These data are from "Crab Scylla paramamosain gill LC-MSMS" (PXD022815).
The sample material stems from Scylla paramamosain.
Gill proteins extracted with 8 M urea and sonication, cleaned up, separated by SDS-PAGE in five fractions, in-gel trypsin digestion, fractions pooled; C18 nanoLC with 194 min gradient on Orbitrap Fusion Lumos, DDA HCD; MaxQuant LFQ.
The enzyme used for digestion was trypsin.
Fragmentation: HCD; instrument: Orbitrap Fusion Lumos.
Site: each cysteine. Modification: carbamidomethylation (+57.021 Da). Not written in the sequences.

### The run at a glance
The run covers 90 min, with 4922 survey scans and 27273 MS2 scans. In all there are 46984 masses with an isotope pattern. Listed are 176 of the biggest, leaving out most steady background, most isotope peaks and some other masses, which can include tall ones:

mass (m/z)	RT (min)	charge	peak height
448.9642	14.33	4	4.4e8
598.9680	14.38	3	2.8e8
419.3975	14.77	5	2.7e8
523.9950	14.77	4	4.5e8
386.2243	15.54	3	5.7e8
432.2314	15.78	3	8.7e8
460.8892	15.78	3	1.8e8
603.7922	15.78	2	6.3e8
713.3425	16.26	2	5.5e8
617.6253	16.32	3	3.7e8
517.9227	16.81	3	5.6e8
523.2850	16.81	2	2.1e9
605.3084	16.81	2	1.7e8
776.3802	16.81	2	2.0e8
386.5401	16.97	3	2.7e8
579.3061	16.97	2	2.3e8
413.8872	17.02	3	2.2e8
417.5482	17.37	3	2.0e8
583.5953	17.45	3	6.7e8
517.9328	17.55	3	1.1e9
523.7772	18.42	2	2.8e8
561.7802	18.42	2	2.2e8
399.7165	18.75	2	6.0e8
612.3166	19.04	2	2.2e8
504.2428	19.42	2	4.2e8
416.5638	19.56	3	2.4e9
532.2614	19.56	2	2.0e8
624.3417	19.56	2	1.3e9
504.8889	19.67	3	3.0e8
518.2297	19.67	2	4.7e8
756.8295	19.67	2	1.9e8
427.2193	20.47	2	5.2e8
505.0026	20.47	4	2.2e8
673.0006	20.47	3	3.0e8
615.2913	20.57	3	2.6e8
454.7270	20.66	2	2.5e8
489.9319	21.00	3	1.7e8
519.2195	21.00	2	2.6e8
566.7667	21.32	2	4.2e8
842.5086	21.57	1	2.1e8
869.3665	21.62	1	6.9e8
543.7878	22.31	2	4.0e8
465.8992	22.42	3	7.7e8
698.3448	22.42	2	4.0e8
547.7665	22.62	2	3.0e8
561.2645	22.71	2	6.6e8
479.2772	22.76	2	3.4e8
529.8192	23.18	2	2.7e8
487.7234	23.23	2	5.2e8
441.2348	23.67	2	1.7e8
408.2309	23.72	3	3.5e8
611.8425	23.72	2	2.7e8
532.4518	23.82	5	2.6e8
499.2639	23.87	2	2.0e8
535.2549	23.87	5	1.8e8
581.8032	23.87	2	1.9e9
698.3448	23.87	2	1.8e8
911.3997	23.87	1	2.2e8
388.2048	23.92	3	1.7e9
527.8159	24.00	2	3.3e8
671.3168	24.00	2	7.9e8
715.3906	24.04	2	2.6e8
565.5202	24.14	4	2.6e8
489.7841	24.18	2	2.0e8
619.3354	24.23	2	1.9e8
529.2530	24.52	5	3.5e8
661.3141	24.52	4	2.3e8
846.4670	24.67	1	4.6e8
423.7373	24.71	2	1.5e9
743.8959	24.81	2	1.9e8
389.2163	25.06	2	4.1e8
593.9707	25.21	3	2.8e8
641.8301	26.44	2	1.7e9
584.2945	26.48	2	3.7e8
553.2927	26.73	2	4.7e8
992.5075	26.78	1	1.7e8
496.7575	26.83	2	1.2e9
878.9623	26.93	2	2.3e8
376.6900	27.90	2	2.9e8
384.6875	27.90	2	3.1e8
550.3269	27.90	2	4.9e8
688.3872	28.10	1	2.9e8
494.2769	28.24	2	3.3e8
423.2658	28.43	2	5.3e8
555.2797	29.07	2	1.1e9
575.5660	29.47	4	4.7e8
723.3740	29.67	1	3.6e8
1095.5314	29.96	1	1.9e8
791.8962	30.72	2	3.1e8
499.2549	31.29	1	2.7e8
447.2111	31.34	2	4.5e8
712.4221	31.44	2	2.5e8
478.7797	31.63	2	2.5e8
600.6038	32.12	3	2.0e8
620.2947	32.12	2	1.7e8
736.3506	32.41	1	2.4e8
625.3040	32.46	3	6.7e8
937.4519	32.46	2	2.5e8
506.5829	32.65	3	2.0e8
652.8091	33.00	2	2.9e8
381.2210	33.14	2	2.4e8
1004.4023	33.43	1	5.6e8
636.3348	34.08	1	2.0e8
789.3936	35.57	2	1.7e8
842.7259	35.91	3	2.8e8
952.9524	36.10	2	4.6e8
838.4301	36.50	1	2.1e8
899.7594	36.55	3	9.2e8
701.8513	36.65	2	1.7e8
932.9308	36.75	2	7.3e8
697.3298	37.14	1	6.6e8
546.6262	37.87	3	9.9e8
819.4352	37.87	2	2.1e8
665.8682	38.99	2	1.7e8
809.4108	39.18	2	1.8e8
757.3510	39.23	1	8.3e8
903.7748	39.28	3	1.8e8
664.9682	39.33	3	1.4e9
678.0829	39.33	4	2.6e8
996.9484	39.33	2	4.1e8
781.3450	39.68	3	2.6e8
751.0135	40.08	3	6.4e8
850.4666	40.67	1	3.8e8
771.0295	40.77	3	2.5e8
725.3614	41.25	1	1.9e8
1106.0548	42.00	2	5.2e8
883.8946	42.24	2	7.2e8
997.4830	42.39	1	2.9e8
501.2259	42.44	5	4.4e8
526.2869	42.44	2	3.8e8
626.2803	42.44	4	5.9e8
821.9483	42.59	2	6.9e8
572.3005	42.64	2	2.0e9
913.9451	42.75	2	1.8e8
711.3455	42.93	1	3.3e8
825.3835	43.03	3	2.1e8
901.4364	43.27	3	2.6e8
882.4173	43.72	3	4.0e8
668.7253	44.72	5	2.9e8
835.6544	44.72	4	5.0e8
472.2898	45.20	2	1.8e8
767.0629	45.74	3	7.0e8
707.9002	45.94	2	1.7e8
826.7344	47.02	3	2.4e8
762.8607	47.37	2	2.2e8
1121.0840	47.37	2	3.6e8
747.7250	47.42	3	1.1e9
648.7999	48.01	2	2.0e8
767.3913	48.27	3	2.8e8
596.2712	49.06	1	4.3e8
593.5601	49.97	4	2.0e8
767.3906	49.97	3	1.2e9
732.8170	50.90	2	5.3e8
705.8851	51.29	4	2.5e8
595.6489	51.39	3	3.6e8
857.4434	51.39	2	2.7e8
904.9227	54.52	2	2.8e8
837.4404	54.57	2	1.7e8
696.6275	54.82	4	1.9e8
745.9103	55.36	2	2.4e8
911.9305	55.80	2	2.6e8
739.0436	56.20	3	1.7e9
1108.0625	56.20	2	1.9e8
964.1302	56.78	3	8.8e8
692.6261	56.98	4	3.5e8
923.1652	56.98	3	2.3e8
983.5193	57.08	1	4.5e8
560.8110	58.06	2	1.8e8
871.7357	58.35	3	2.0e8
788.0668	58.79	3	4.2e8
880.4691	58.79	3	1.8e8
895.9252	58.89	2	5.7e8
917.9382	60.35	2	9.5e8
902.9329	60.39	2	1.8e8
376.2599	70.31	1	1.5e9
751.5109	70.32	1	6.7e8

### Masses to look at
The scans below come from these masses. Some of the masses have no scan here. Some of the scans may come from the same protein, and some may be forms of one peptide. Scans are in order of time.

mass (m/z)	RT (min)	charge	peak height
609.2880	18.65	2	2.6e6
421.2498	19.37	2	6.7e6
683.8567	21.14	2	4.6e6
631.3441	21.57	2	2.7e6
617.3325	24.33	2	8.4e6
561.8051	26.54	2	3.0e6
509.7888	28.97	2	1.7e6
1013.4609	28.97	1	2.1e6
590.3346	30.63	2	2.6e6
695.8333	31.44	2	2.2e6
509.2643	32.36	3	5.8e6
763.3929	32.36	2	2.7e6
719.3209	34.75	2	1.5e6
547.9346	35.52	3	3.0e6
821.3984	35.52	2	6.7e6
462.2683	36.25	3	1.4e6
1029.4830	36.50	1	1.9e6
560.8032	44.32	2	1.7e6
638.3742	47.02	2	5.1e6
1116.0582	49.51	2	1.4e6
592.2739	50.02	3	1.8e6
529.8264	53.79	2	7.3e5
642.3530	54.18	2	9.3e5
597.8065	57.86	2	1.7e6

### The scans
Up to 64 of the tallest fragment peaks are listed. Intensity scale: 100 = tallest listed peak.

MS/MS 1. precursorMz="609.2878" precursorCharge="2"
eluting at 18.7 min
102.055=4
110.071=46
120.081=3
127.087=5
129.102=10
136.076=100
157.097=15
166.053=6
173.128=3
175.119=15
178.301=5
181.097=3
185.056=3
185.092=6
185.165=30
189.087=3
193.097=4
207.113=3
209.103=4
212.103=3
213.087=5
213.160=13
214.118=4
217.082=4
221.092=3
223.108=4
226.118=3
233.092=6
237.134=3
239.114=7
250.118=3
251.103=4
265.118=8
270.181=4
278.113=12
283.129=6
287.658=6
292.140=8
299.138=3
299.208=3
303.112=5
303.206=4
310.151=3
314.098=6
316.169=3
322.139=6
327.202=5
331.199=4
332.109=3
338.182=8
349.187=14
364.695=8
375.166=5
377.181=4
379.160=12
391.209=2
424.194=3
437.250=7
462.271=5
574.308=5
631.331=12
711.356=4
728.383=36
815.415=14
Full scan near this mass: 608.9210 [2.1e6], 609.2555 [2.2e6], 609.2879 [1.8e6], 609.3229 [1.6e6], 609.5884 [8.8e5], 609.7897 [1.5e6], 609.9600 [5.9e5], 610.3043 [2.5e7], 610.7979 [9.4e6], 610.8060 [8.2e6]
Candidates: {"[Gln->pyro-Glu]-QGAYSPGHVYR": "firm, 99%"}
Protein: beta-N-acetylhexosaminidase (O3P69_016133, A0AAW0SHX7)
Identified fragments:
* 110.071 = imm(H)
* 136.076 = imm(Y)
* 157.097 = internal SP-CO
* 175.119 = y1
* 185.092 = internal SP
* 212.103 = a3
* 223.108 = internal YS-CO
* 233.092 = internal YS-H2O
* 237.134 = internal HV
* 251.103 = internal YS
* 292.140 = internal PGH
* 316.169 = y5++
* 322.139 = internal AYS
* 338.182 = y2
* 364.695 = y6++
* 379.160 = internal GAYS
* 391.209 = internal PGHV
* 437.250 = y3
* 574.308 = y4
* 631.331 = y5
* 711.356 = y6-NH3
* 728.383 = y6
* 815.415 = y7

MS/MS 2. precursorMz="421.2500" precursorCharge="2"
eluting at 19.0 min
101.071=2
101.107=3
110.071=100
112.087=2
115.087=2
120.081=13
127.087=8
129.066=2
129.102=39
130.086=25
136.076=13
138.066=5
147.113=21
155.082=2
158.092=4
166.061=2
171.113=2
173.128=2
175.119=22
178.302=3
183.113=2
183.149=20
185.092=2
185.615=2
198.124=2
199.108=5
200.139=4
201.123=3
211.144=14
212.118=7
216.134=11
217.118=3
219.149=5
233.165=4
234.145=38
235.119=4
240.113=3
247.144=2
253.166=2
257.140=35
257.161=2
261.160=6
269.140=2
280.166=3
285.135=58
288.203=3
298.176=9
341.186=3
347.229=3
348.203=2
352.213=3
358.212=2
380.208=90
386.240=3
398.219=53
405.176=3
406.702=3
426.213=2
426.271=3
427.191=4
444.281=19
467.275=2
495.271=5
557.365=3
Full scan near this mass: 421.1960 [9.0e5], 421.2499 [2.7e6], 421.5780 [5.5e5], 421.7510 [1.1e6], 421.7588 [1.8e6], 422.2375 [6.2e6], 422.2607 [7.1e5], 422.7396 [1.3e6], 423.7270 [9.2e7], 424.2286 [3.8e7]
Candidates: {"HFLPISK": "firm, 98%"}
Protein: beta-N-acetylhexosaminidase (O3P69_016133, A0AAW0SHX7)
Identified fragments:
* 101.107 = imm(K)
* 110.071 = imm(H)
* 120.081 = imm(F)
* 129.102 = y1-H2O
* 130.086 = y1-NH3
* 147.113 = y1
* 173.128 = internal IS-CO
* 183.113 = internal IS-H2O
* 183.149 = internal LP-CO
* 201.123 = internal IS
* 211.144 = internal LP
* 216.134 = y2-H2O
* 217.118 = y2-NH3
* 233.165 = internal FL-CO
* 234.145 = y2
* 257.140 = a2
* 261.160 = internal FL
* 280.166 = internal PIS-H2O
* 285.135 = b2
* 298.176 = internal PIS
* 347.229 = y3
* 358.212 = internal FLP
* 380.208 = b3-H2O
* 398.219 = b3
* 426.271 = y4-H2O
* 444.281 = y4
* 467.275 = a4
* 495.271 = b4
* 557.365 = y5

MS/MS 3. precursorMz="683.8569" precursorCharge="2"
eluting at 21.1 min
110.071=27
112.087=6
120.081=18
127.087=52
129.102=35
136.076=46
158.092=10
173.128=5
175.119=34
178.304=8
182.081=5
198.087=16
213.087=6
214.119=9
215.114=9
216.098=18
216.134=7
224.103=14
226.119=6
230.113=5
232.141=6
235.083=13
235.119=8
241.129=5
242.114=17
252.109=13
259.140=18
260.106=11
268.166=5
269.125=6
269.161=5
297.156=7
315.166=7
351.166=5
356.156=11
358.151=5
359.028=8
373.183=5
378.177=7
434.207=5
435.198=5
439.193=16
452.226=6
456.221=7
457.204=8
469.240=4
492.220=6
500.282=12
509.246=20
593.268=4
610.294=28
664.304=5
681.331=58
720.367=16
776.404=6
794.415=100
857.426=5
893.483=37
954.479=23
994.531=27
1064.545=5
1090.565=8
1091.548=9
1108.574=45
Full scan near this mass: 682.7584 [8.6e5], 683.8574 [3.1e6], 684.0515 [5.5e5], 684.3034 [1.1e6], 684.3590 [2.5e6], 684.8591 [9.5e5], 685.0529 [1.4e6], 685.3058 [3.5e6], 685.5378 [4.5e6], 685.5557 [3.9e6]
Candidates: {"SK[Carbamyl]NTVLATGGYGR": "good, 85%"}
Protein: Succinate dehydrogenase [ubiquinone] flavoprotein subunit, mitochondrial (O3P69_009343, A0AAW0TBB0)
Identified fragments:
* 112.087 = imm(R-NH3)
* 136.076 = imm(Y)
* 158.092 = y1-NH3
* 175.119 = y1
* 198.087 = internal NT-H2O
* 215.114 = y2-NH3
* 216.098 = internal NT
* 230.113 = internal ATG
* 232.141 = y2
* 241.129 = b2-H2O
* 242.114 = b2-NH3
* 259.140 = b2
* 297.156 = internal NTV-H2O
* 315.166 = internal NTV
* 356.156 = b3-NH3
* 373.183 = b3
* 378.177 = y3-NH3
* 435.198 = y4-NH3
* 452.226 = y4
* 456.221 = b4-H2O
* 457.204 = b4-NH3
* 492.220 = y5-NH3
* 509.246 = y5
* 593.268 = y6-NH3
* 610.294 = y6
* 664.304 = y7-NH3
* 681.331 = y7
* 776.404 = y8-H2O
* 794.415 = y8
* 893.483 = y9
* 994.531 = y10
* 1090.565 = y11-H2O
* 1091.548 = y11-NH3
* 1108.574 = y11

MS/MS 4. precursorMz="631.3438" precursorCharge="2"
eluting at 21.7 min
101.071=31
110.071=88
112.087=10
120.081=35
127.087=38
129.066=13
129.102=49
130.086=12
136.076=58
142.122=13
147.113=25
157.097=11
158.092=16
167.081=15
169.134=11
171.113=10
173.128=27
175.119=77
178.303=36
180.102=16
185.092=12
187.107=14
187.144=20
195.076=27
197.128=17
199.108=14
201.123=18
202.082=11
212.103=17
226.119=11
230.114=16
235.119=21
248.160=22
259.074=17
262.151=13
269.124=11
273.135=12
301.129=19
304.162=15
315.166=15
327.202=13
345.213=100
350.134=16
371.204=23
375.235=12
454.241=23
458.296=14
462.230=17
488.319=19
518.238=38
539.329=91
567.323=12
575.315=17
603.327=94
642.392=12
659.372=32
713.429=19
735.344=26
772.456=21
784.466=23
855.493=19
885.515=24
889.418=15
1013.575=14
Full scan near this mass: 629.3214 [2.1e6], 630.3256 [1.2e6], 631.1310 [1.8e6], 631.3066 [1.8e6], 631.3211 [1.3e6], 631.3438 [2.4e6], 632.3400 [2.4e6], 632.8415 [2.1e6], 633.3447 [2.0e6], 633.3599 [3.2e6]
Candidates: {"LTQM[Oxidation]ISNLPTK": "firm, 99%"}
Protein: beta-N-acetylhexosaminidase (O3P69_016133, A0AAW0SHX7)
Identified fragments:
* 101.071 = imm(Q)
* 129.102 = y1-H2O
* 130.086 = y1-NH3
* 147.113 = y1
* 187.144 = a2
* 197.128 = b2-H2O
* 248.160 = y2
* 315.166 = internal ISN
* 327.202 = y3-H2O
* 345.213 = y3
* 458.296 = y4
* 659.372 = y6
* 772.456 = y7
* 855.493 = y8-CH4SO

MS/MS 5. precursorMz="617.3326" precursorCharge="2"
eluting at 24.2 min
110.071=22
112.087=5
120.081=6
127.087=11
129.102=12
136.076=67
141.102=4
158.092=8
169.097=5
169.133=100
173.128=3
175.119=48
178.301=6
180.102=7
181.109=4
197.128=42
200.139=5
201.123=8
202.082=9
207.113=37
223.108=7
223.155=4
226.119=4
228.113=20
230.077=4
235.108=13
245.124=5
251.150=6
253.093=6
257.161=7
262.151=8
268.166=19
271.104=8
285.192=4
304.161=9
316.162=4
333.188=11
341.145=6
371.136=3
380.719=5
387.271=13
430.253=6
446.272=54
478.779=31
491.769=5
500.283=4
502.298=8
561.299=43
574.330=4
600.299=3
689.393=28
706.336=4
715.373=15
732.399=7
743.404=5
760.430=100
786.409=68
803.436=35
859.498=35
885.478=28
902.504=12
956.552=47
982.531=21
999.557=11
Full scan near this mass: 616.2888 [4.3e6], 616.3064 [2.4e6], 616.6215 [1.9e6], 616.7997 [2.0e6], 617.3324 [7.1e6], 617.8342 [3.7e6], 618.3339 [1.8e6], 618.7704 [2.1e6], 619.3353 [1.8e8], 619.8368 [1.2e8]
Candidates: not identified

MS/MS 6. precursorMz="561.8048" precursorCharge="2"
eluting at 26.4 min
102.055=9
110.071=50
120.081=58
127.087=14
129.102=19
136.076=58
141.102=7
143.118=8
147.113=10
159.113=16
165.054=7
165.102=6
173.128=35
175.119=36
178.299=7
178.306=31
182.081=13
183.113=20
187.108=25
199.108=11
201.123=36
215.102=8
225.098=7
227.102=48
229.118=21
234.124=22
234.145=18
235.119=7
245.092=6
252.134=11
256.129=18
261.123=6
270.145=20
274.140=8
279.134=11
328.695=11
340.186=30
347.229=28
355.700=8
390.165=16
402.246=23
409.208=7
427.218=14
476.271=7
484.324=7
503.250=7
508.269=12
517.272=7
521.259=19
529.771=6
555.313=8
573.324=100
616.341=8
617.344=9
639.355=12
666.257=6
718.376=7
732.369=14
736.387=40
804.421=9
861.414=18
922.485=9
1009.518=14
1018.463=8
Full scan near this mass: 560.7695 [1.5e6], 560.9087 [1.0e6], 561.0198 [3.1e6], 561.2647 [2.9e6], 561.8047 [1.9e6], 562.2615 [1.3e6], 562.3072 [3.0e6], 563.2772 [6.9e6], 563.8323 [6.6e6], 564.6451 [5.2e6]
Candidates: {"ISSVYPELSK": "firm, 99%"}
Protein: beta-N-acetylhexosaminidase (O3P69_016133, A0AAW0SHX7)
Identified fragments:
* 102.055 = imm(E)
* 129.102 = y1-H2O
* 136.076 = imm(Y)
* 147.113 = y1
* 173.128 = a2
* 183.113 = b2-H2O
* 201.123 = b2
* 234.145 = y2
* 256.129 = internal SSV-H2O
* 270.145 = b3-H2O
* 274.140 = internal SSV
* 340.186 = internal PEL
* 347.229 = y3
* 390.165 = internal YPE
* 427.218 = internal PELS
* 476.271 = y4
* 503.250 = internal YPEL
* 555.313 = y5-H2O
* 573.324 = y5
* 718.376 = y6-H2O
* 736.387 = y6
* 922.485 = y8
* 1009.518 = y9

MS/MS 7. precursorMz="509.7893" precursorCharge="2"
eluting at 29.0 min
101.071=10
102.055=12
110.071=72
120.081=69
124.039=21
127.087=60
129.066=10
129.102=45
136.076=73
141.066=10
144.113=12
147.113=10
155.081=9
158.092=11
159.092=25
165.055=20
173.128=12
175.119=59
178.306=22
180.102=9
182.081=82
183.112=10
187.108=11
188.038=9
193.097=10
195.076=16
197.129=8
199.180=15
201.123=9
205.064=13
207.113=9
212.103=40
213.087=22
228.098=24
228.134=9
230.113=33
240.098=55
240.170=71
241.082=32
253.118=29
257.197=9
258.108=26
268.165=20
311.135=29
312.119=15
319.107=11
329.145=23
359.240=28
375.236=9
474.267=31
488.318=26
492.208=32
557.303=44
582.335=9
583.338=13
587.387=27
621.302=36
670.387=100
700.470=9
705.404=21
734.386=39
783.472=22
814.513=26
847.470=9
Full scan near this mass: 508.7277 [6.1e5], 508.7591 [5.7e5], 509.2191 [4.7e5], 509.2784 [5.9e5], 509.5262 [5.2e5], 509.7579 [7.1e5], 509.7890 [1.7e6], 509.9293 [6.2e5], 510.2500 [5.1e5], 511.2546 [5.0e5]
Candidates: {"GM[Oxidation]NLVLISR": "tentative, 45%", "GM[Oxidation]NIVLISR": "tentative, 45%"}
These differ only by I and L, which have the same mass.
Protein: Inactive hydroxysteroid dehydrogenase-like protein 1 (O3P69_020489, A0AAW0TPH7)
Identified fragments, taking the likeliest candidate:
* 141.066 = b2-CH4SO
* 158.092 = y1-NH3
* 175.119 = y1
* 205.064 = b2
* 319.107 = b3
* 375.236 = y3
* 488.318 = y4
* 587.387 = y5
* 700.470 = y6
* 814.513 = y7

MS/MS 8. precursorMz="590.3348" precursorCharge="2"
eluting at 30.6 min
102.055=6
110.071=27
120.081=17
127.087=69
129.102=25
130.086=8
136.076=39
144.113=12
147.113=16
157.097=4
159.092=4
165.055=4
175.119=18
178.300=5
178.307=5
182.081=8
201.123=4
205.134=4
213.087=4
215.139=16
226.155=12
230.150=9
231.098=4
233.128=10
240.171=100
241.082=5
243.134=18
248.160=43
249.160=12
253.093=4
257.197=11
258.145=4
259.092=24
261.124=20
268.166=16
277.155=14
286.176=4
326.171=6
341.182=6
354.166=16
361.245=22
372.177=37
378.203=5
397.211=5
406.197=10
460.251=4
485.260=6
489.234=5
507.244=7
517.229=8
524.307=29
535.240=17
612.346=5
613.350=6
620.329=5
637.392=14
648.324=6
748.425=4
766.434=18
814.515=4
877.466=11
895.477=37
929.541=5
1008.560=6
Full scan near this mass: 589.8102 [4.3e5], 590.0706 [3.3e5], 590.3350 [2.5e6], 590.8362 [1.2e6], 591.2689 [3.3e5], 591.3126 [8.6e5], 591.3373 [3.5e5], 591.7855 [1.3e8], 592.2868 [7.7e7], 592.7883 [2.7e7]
Candidates: {"K[Carbamyl]LEEIYITK": "good, 90%"}
Protein: beta-N-acetylhexosaminidase (O3P69_016133, A0AAW0SHX7)
Identified fragments:
* 102.055 = imm(E)
* 129.102 = y1-H2O
* 130.086 = y1-NH3
* 136.076 = imm(Y)
* 144.113 = a1
* 147.113 = y1
* 230.150 = y2-H2O
* 248.160 = y2
* 257.197 = a2
* 268.166 = b2-NH3
* 354.166 = internal LEE-H2O
* 361.245 = y3
* 372.177 = internal LEE
* 378.203 = internal YIT
* 397.211 = b3-NH3
* 406.197 = internal EIY
* 485.260 = internal LEEI
* 524.307 = y4
* 535.240 = internal EEIY
* 637.392 = y5
* 748.425 = y6-H2O
* 766.434 = y6
* 877.466 = y7-H2O
* 895.477 = y7
* 1008.560 = y8

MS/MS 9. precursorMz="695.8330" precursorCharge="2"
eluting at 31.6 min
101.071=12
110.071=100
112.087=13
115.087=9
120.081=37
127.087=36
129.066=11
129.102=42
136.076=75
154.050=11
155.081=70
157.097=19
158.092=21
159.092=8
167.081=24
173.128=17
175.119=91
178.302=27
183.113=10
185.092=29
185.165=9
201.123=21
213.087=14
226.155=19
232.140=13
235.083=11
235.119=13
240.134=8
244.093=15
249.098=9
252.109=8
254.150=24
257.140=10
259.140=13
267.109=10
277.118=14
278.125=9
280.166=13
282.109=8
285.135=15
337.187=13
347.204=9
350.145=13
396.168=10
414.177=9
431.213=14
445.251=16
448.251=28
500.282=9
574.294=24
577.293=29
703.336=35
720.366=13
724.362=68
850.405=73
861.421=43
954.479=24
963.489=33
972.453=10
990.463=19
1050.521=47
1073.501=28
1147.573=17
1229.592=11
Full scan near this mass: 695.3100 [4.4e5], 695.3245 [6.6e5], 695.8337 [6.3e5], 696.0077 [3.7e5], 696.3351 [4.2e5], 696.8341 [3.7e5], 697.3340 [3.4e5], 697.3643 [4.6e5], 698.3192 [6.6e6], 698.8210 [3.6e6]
Candidates: {"AGDPSLFEENVGR": "firm, 99%"}
Protein: BRO1 domain-containing protein (O3P69_010403, A0AAW0TT00)
Identified fragments:
* 101.071 = a2
* 112.087 = imm(R-NH3)
* 120.081 = imm(F)
* 129.066 = b2
* 158.092 = y1-NH3
* 175.119 = y1
* 232.140 = y2
* 244.093 = b3
* 445.251 = y4
* 574.294 = y5
* 703.336 = y6
* 850.405 = y7
* 963.489 = y8
* 1050.521 = y9
* 1147.573 = y10

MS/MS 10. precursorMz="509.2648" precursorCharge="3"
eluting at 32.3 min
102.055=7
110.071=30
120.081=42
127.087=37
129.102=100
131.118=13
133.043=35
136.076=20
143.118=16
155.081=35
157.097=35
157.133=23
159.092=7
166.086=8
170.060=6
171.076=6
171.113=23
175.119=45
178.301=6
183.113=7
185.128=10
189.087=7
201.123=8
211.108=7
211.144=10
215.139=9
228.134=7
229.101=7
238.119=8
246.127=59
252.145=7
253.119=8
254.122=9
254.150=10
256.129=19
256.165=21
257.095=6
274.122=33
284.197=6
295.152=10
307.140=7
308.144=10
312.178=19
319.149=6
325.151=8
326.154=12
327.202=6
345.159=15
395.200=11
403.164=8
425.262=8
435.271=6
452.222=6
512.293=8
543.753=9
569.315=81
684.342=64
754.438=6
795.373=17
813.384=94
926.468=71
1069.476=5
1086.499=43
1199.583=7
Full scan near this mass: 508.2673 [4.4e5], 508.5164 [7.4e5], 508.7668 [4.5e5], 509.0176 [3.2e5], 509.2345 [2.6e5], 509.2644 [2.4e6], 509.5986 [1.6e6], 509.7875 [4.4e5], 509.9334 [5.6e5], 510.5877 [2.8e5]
Candidates: {"GVVALCLEDGSIHR": "firm, 99%"}
Protein: Succinate dehydrogenase [ubiquinone] flavoprotein subunit, mitochondrial (O3P69_009343, A0AAW0TBB0)
Identified fragments:
* 102.055 = imm(E)
* 110.071 = imm(H)
* 129.102 = a2
* 133.043 = imm(C(cam))
* 143.118 = internal VA-CO
* 157.097 = b2
* 157.133 = internal AL-CO
* 171.113 = internal VA
* 175.119 = y1
* 183.113 = internal SI-H2O
* 185.128 = internal AL
* 201.123 = internal SI
* 246.127 = internal LC-CO
* 256.165 = b3
* 274.122 = internal LC
* 284.197 = internal VAL
* 295.152 = y2-NH3
* 312.178 = y2
* 327.202 = b4
* 345.159 = internal ALC
* 395.200 = internal GSIH
* 403.164 = internal CLE
* 425.262 = y3
* 512.293 = y4
* 543.753 = y9++
* 569.315 = y5
* 684.342 = y6
* 795.373 = y7-H2O
* 813.384 = y7
* 926.468 = y8
* 1069.476 = y9-NH3
* 1086.499 = y9
* 1199.583 = y10

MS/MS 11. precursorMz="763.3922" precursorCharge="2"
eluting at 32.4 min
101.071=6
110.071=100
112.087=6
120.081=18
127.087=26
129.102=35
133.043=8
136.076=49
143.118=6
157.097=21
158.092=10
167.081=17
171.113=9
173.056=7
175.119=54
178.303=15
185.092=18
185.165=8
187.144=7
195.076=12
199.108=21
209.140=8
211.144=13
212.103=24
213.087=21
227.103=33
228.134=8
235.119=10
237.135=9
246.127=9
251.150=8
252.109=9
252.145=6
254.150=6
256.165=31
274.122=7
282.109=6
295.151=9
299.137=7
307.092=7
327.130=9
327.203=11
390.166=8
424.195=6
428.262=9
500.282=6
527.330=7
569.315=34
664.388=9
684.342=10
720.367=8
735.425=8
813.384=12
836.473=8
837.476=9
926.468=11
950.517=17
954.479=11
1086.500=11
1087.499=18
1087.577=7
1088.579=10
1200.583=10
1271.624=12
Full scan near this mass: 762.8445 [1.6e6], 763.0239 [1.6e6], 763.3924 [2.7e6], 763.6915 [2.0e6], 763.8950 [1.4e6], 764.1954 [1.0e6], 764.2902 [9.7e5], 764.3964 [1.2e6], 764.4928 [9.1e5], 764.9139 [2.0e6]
The same neutral mass as scan 10, in a different charge state and at about the same time. Recurring here: that scan's b3, b4, y1, y5, y6, y7, y8 and y9.
Candidates: {"GVVALCLEDGSIHR": "firm, 99%"}
Protein: Succinate dehydrogenase [ubiquinone] flavoprotein subunit, mitochondrial (O3P69_009343, A0AAW0TBB0)
Identified fragments:
* 110.071 = imm(H)
* 112.087 = imm(R-NH3)
* 129.102 = a2
* 133.043 = imm(C(cam))
* 157.097 = b2
* 158.092 = y1-NH3
* 175.119 = y1
* 256.165 = b3
* 295.151 = y2-NH3
* 327.203 = b4
* 569.315 = y5
* 684.342 = y6
* 813.384 = y7
* 926.468 = y8
* 1086.500 = y9

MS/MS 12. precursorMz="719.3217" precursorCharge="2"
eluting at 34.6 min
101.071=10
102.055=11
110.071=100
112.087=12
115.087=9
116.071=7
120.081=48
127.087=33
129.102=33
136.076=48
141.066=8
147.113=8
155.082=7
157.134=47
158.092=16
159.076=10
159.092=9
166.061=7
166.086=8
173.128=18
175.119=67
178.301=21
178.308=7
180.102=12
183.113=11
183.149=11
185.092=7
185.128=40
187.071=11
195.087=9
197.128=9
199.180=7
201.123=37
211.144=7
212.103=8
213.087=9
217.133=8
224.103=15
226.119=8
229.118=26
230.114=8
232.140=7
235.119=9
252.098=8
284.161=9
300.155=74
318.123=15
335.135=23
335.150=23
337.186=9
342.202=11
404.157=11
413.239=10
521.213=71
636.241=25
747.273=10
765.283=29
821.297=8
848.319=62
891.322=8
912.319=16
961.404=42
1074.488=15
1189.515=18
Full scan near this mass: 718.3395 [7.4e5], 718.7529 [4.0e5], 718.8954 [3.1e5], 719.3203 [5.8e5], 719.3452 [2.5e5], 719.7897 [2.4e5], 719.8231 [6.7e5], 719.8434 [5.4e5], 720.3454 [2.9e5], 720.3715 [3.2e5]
Candidates: {"ALDLLM[Oxidation]EDGECR": "firm, 99%"}
Protein: Succinate dehydrogenase [ubiquinone] flavoprotein subunit, mitochondrial (O3P69_009343, A0AAW0TBB0)
Identified fragments:
* 102.055 = imm(E)
* 112.087 = imm(R-NH3)
* 157.134 = a2
* 158.092 = y1-NH3
* 175.119 = y1
* 185.128 = b2
* 300.155 = b3
* 318.123 = y2-NH3
* 335.150 = y2
* 342.202 = internal LDL
* 413.239 = b4
* 521.213 = y4
* 636.241 = y5
* 747.273 = y6-H2O
* 765.283 = y6
* 848.319 = y7-CH4SO
* 912.319 = y7
* 961.404 = y8-CH4SO
* 1074.488 = y9-CH4SO
* 1189.515 = y10-CH4SO

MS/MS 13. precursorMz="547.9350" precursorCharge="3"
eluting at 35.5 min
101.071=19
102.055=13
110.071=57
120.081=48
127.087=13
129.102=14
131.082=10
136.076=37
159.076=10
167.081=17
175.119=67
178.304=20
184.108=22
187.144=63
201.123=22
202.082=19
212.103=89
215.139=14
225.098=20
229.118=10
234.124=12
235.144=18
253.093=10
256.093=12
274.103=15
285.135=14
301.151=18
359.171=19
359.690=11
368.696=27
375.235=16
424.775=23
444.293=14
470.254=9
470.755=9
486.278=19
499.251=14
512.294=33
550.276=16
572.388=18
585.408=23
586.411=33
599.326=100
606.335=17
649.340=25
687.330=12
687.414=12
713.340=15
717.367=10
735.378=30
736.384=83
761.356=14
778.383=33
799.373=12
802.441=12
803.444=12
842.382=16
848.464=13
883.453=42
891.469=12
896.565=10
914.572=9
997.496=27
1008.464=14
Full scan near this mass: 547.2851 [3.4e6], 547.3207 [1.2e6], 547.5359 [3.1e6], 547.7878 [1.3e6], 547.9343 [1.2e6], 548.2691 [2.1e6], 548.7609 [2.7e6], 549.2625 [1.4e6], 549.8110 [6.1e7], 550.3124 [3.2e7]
Candidates: {"ASDISNVIEYGK[Carbamyl]M[Oxidation]R": "tentative, 40%"}
Protein: beta-N-acetylhexosaminidase (O3P69_016133, A0AAW0SHX7), if the peptide is right
Identified fragments:
* 102.055 = imm(E)
* 131.082 = a2
* 136.076 = imm(Y)
* 159.076 = b2
* 175.119 = y1
* 256.093 = b3-H2O
* 274.103 = b3
* 486.278 = y4-CH4SO
* 550.276 = y4
* 649.340 = y5-CH4SO
* 687.330 = b7
* 713.340 = y5
* 778.383 = y6-CH4SO
* 842.382 = y6
* 891.469 = y7-CH4SO

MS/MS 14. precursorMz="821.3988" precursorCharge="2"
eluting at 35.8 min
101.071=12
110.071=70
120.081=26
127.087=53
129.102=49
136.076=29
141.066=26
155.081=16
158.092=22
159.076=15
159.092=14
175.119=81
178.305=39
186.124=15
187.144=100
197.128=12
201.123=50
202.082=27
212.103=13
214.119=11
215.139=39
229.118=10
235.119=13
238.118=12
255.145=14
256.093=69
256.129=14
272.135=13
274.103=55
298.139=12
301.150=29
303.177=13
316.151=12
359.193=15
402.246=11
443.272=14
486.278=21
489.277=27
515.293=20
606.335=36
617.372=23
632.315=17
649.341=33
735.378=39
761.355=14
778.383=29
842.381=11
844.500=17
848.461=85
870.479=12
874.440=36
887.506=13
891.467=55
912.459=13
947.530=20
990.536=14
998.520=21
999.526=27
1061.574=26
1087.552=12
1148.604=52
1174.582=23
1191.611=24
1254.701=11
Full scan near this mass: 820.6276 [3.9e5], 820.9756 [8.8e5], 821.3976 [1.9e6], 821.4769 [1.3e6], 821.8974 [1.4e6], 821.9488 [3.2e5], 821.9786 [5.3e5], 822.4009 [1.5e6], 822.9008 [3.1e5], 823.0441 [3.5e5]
Candidates: {"ASDISNVIEYGK[Carbamyl]M[Oxidation]R": "speculative, 35%"}
Protein: beta-N-acetylhexosaminidase (O3P69_016133, A0AAW0SHX7), if the peptide is right
Identified fragments:
* 136.076 = imm(Y)
* 141.066 = b2-H2O
* 158.092 = y1-NH3
* 159.076 = b2
* 175.119 = y1
* 256.093 = b3-H2O
* 274.103 = b3
* 486.278 = y4-CH4SO
* 649.341 = y5-CH4SO
* 778.383 = y6-CH4SO
* 842.381 = y6
* 891.467 = y7-CH4SO
* 990.536 = y8-CH4SO
* 1191.611 = y10-CH4SO

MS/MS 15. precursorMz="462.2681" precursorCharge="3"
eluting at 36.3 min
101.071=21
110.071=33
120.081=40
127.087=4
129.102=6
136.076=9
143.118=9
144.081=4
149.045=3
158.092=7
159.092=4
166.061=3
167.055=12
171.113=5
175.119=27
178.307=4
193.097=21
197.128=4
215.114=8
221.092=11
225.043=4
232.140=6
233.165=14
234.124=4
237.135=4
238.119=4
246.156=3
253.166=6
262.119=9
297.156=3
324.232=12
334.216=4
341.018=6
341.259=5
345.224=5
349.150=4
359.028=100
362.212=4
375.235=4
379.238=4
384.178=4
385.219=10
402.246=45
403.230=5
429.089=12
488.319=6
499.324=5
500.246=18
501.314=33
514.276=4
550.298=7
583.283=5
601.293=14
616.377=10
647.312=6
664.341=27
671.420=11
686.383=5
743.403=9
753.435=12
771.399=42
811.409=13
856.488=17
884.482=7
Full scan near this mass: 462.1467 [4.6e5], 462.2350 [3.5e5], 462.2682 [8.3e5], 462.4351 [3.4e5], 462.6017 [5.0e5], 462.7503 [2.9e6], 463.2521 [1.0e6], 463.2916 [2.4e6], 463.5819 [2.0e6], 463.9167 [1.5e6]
Candidates: {"IRDDTLGIVGLGR": "firm, 99%"}
Protein: C-terminal-binding protein (O3P69_018783, A0AAW0SSD1)
Identified fragments:
* 127.087 = b2-NH3++
* 158.092 = y1-NH3
* 175.119 = y1
* 215.114 = y2-NH3
* 232.140 = y2
* 253.166 = b2-NH3
* 345.224 = y3
* 385.219 = b3
* 402.246 = y4
* 500.246 = b4
* 501.314 = y5
* 583.283 = b5-H2O
* 601.293 = b5
* 671.420 = y7
* 743.403 = a7
* 771.399 = b7
* 856.488 = a8
* 884.482 = b8

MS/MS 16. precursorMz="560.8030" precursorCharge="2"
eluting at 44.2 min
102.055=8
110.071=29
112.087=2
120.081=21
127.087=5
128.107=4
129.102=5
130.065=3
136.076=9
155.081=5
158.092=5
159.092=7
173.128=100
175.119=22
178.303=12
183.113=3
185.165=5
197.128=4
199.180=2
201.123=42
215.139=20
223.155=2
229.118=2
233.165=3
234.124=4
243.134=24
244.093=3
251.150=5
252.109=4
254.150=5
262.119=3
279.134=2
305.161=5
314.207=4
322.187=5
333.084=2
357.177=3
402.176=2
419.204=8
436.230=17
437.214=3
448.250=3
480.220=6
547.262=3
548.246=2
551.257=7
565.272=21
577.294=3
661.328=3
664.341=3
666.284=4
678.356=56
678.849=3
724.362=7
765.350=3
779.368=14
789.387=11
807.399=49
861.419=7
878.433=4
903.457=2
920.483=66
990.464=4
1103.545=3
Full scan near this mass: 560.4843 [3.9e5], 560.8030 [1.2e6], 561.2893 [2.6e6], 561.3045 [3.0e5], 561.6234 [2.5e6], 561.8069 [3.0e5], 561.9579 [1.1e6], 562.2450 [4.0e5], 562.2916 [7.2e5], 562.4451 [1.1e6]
Candidates: {"SILELENFR": "firm, 99%"}
Protein: Uncharacterized protein (O3P69_004101, A0AAW0UHL0)
Identified fragments:
* 102.055 = imm(E)
* 112.087 = imm(R-NH3)
* 120.081 = imm(F)
* 158.092 = y1-NH3
* 173.128 = a2
* 175.119 = y1
* 183.113 = b2-H2O
* 201.123 = b2
* 215.139 = internal LE-CO
* 234.124 = internal NF-CO
* 243.134 = internal LE
* 244.093 = internal EN
* 262.119 = internal NF
* 305.161 = y2-NH3
* 314.207 = b3
* 322.187 = y2
* 357.177 = internal LEN
* 419.204 = y3-NH3
* 436.230 = y3
* 547.262 = y4-H2O
* 548.246 = y4-NH3
* 565.272 = y4
* 661.328 = y5-NH3
* 678.356 = y5
* 789.387 = y6-H2O
* 807.399 = y6
* 903.457 = y7-NH3
* 920.483 = y7

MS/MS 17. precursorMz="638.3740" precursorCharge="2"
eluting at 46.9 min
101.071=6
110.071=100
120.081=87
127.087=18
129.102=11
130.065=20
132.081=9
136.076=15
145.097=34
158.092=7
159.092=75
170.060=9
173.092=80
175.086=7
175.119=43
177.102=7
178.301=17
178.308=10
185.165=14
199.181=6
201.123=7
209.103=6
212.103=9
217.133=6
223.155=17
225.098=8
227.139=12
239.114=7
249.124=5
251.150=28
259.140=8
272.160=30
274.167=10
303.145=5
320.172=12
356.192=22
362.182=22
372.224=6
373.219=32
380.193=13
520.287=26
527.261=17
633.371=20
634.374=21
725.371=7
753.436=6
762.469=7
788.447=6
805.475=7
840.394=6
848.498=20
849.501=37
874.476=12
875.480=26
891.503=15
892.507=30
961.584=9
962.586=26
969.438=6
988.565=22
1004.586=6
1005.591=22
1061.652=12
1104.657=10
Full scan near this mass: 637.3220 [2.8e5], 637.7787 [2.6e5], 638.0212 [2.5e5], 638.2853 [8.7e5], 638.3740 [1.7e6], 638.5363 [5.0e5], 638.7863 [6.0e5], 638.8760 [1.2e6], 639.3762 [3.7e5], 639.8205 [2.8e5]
Candidates: {"TAVISK[Carbamyl]LFPTR": "good, 90%"}
Protein: Succinate dehydrogenase [ubiquinone] flavoprotein subunit, mitochondrial (O3P69_009343, A0AAW0TBB0)
Identified fragments:
* 120.081 = imm(F)
* 145.097 = a2
* 158.092 = y1-NH3
* 173.092 = b2
* 175.119 = y1
* 259.140 = y2-NH3
* 272.160 = b3
* 356.192 = y3-NH3
* 372.224 = internal ISK[Carbamyl]
* 373.219 = y3
* 520.287 = y4
* 633.371 = y5
* 874.476 = y7-NH3
* 891.503 = y7
* 1004.586 = y8

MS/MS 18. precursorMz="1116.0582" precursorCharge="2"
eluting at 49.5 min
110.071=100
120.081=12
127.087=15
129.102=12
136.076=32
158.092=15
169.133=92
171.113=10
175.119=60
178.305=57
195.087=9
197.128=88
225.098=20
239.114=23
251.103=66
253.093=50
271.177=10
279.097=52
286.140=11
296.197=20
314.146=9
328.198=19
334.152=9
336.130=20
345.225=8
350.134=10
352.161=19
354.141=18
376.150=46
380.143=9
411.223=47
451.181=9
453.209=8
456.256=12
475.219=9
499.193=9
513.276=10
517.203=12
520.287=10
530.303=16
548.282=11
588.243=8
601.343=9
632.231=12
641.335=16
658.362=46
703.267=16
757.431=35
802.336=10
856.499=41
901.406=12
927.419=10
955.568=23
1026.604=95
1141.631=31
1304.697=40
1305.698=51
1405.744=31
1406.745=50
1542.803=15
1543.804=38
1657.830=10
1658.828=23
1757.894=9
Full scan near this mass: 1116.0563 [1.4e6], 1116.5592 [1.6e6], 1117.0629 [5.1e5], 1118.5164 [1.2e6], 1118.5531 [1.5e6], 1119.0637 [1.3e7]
Candidates: {"DYPVVDHTYDAVVVGAGGAGLR": "firm, 99%"}
Protein: Succinate dehydrogenase [ubiquinone] flavoprotein subunit, mitochondrial (O3P69_009343, A0AAW0TBB0)
Identified fragments:
* 110.071 = imm(H)
* 136.076 = imm(Y)
* 158.092 = y1-NH3
* 169.133 = internal PV-CO
* 171.113 = internal AV
* 175.119 = y1
* 197.128 = internal PV
* 225.098 = internal DH-CO
* 239.114 = internal HT
* 251.103 = a2
* 253.093 = internal DH
* 271.177 = y2-NH3
* 279.097 = b2
* 286.140 = internal DAV
* 296.197 = internal PVV
* 328.198 = y3-NH3
* 336.130 = internal DHT-H2O
* 345.225 = y3
* 350.134 = internal YDA
* 352.161 = internal VDH
* 354.141 = internal DHT
* 376.150 = b3
* 380.143 = internal TYD
* 411.223 = internal PVVD
* 451.181 = internal TYDA
* 453.209 = internal VDHT
* 456.256 = y5-NH3
* 475.219 = b4
* 513.276 = y6-NH3
* 517.203 = internal DHTY
* 530.303 = y6
* 548.282 = internal PVVDH
* 601.343 = y7
* 641.335 = y8-NH3
* 658.362 = y8
* 757.431 = y9
* 856.499 = y10
* 927.419 = b8
* 955.568 = y11
* 1026.604 = y12
* 1141.631 = y13
* 1304.697 = y14
* 1305.698 = y14 iso1
* 1405.744 = y15
* 1406.745 = y15 iso1
* 1542.803 = y16
* 1657.830 = y17

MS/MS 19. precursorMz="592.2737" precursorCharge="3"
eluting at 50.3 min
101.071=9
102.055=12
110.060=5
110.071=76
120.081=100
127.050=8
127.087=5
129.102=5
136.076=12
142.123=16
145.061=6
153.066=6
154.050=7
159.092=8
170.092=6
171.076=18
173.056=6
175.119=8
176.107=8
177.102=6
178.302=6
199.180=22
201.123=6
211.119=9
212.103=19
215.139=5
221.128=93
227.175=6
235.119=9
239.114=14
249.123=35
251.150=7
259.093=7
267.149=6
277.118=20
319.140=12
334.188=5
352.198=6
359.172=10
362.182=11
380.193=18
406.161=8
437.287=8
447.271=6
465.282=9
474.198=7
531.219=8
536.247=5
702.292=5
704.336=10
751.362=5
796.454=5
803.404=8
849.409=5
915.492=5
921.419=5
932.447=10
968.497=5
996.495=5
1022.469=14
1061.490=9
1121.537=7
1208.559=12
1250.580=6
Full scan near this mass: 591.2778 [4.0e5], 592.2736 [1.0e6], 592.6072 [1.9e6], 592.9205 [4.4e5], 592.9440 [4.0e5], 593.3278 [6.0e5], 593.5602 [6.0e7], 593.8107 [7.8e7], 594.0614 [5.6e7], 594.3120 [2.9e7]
Candidates: {"TFFEEVTSRFPDHY": "good, 95%"}
Protein: beta-N-acetylhexosaminidase (O3P69_016133, A0AAW0SHX7)
Identified fragments:
* 102.055 = imm(E)
* 110.071 = imm(H)
* 120.081 = imm(F)
* 136.076 = imm(Y)
* 201.123 = internal VT
* 221.128 = a2
* 249.123 = b2
* 259.093 = internal EE
* 277.118 = internal FE
* 319.140 = y2
* 406.161 = internal FEE
* 531.219 = y4
* 921.419 = y7
* 1022.469 = y8
* 1121.537 = y9
* 1250.580 = y10

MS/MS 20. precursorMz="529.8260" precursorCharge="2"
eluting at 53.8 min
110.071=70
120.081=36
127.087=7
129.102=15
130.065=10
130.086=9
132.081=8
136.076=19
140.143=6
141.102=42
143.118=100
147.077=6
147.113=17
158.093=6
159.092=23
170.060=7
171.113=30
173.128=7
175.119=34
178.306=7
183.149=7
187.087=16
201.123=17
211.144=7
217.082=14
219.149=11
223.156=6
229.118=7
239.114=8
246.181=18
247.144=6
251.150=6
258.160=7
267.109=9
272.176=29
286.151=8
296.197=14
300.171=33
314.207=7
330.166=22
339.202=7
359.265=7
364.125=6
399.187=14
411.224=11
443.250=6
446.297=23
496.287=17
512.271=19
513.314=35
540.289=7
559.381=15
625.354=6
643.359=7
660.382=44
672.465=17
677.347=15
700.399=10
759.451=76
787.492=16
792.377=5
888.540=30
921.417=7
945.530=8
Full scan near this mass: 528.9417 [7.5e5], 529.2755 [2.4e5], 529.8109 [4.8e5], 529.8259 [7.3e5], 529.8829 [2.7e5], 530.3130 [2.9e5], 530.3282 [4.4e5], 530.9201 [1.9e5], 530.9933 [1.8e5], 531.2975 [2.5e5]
Candidates: {"AVTDLLSIVK": "firm, 99%"}
Protein: Uncharacterized protein (O3P69_004101, A0AAW0UHL0)
Identified fragments:
* 129.102 = y1-H2O
* 130.086 = y1-NH3
* 143.118 = a2
* 147.113 = y1
* 171.113 = b2
* 246.181 = y2
* 296.197 = internal LLS-H2O
* 314.207 = internal LLS
* 330.166 = internal TDL
* 359.265 = y3
* 443.250 = internal TDLL
* 446.297 = y4
* 559.381 = y5
* 672.465 = y6
* 787.492 = y7
* 888.540 = y8

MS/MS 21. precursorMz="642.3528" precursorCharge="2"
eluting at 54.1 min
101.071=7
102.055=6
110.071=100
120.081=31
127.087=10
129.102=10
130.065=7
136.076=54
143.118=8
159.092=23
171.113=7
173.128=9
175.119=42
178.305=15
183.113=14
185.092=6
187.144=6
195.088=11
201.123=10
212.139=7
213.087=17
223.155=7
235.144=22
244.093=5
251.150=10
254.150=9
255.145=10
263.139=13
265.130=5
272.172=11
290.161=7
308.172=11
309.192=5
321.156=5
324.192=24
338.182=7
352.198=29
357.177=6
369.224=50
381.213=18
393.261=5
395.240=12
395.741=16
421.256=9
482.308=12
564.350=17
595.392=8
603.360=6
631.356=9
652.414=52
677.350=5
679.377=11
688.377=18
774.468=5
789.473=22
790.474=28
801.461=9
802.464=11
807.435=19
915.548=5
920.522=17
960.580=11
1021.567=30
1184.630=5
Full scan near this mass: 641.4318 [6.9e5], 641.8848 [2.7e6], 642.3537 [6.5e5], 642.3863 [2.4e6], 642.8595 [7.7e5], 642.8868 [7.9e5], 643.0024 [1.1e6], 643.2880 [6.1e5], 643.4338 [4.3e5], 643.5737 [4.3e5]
Candidates: {"VYTLQDLLYR": "firm, 99%"}
Protein: C-terminal-binding protein (O3P69_018783, A0AAW0SSD1)
Identified fragments:
* 101.071 = imm(Q)
* 136.076 = imm(Y)
* 175.119 = y1
* 235.144 = a2
* 263.139 = b2
* 321.156 = y2-NH3
* 338.182 = y2
* 357.177 = internal LQD
* 564.350 = y4
* 679.377 = y5
* 807.435 = y6
* 920.522 = y7
* 1021.567 = y8
* 1184.630 = y9

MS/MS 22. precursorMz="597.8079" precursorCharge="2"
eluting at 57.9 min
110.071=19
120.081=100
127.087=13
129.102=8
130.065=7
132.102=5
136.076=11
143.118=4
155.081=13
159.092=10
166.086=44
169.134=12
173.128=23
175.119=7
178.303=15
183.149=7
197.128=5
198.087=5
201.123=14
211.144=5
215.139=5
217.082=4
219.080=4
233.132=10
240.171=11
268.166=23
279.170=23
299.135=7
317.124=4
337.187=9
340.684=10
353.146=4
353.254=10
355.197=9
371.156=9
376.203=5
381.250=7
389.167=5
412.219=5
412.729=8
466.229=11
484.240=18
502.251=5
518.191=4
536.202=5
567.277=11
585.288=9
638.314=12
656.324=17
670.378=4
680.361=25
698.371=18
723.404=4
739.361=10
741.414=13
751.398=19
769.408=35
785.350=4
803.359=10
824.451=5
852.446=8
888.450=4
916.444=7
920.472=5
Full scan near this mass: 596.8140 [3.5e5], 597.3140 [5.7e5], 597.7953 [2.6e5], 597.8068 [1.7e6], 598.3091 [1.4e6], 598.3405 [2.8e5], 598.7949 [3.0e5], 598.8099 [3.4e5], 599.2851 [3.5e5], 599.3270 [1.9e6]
Candidates: {"LPGISETAM[Oxidation]IF": "firm, 99%"}
Protein: Succinate dehydrogenase [ubiquinone] flavoprotein subunit, mitochondrial (O3P69_009343, A0AAW0TBB0)
Identified fragments:
* 120.081 = imm(F)
* 127.087 = internal PG-CO
* 155.081 = internal PG
* 166.086 = y1
* 173.128 = internal IS-CO
* 183.149 = a2
* 201.123 = internal IS
* 211.144 = b2
* 217.082 = internal SE
* 219.080 = internal AM[Oxidation]
* 240.171 = a3
* 268.166 = b3
* 279.170 = y2
* 353.254 = a4
* 355.197 = internal PGIS
* 381.250 = b4
* 389.167 = internal SETA
* 484.240 = internal PGISE
* 585.288 = internal PGISET
* 670.378 = a7
* 680.361 = b7-H2O
* 698.371 = b7
* 741.414 = a8
* 751.398 = b8-H2O
* 769.408 = b8
* 852.446 = b9-CH4SO
* 888.450 = a9
* 916.444 = b9
* 920.472 = y9-CH4SO

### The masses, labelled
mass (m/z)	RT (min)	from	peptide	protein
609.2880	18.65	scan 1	[Gln->pyro-Glu]-QGAYSPGHVYR	beta-N-acetylhexosaminidase (A0AAW0SHX7)
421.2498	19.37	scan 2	HFLPISK	beta-N-acetylhexosaminidase (A0AAW0SHX7)
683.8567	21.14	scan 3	SK[Carbamyl]NTVLATGGYGR	Succinate dehydrogenase [ubiquinone] flavoprotein subunit, mitochondrial (A0AAW0TBB0)
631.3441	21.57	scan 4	LTQM[Oxidation]ISNLPTK	beta-N-acetylhexosaminidase (A0AAW0SHX7)
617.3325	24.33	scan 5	unlabelled	-
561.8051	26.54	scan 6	ISSVYPELSK	beta-N-acetylhexosaminidase (A0AAW0SHX7)
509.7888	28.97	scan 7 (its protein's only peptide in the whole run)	GM[Oxidation]NLVLISR (I or L uncertain)	Inactive hydroxysteroid dehydrogenase-like protein 1 (A0AAW0TPH7) (rests on one peptide)
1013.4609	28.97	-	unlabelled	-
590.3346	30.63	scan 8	K[Carbamyl]LEEIYITK	beta-N-acetylhexosaminidase (A0AAW0SHX7)
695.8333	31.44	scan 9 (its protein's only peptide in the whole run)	AGDPSLFEENVGR	BRO1 domain-containing protein (A0AAW0TT00) (rests on one peptide)
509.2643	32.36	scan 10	GVVALCLEDGSIHR	Succinate dehydrogenase [ubiquinone] flavoprotein subunit, mitochondrial (A0AAW0TBB0)
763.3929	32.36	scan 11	GVVALCLEDGSIHR	Succinate dehydrogenase [ubiquinone] flavoprotein subunit, mitochondrial (A0AAW0TBB0)
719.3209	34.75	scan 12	ALDLLM[Oxidation]EDGECR	Succinate dehydrogenase [ubiquinone] flavoprotein subunit, mitochondrial (A0AAW0TBB0)
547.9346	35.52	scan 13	ASDISNVIEYGK[Carbamyl]M[Oxidation]R (only a guess)	beta-N-acetylhexosaminidase (A0AAW0SHX7), if the peptide is right
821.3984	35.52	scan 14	ASDISNVIEYGK[Carbamyl]M[Oxidation]R (only a guess)	beta-N-acetylhexosaminidase (A0AAW0SHX7), if the peptide is right
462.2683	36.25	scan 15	IRDDTLGIVGLGR	C-terminal-binding protein (A0AAW0SSD1)
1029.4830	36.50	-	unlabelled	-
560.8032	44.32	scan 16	SILELENFR	Uncharacterized protein (A0AAW0UHL0)
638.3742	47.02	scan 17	TAVISK[Carbamyl]LFPTR	Succinate dehydrogenase [ubiquinone] flavoprotein subunit, mitochondrial (A0AAW0TBB0)
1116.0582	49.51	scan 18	DYPVVDHTYDAVVVGAGGAGLR	Succinate dehydrogenase [ubiquinone] flavoprotein subunit, mitochondrial (A0AAW0TBB0)
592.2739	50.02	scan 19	TFFEEVTSRFPDHY	beta-N-acetylhexosaminidase (A0AAW0SHX7)
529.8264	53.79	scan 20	AVTDLLSIVK	Uncharacterized protein (A0AAW0UHL0)
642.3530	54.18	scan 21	VYTLQDLLYR	C-terminal-binding protein (A0AAW0SSD1)
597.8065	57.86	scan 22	LPGISETAM[Oxidation]IF	Succinate dehydrogenase [ubiquinone] flavoprotein subunit, mitochondrial (A0AAW0TBB0)

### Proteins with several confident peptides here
- Scans 1, 2, 4, 6, 8 and 19: 6 peptides of beta-N-acetylhexosaminidase (O3P69_016133, A0AAW0SHX7). These scans cover residues 181-187, 216-236, 303-316 and 350-369 of its 533 residues. Scans 13 and 14 may belong here too.
- Scans 3, 10, 11, 12, 17, 18 and 22: 6 peptides of Succinate dehydrogenase [ubiquinone] flavoprotein subunit, mitochondrial (O3P69_009343, A0AAW0TBB0). These scans cover residues 57-78, 90-100, 224-249, 252-264 and 383-393 of its 667 residues.
- Scans 15 and 21: 2 peptides of C-terminal-binding protein (O3P69_018783, A0AAW0SSD1). These scans cover residues 214-226 and 262-271 of its 1025 residues.
- Scans 16 and 20: 2 peptides of Uncharacterized protein (O3P69_004101, A0AAW0UHL0). These scans cover residues 349-358 and 463-471 of its 476 residues.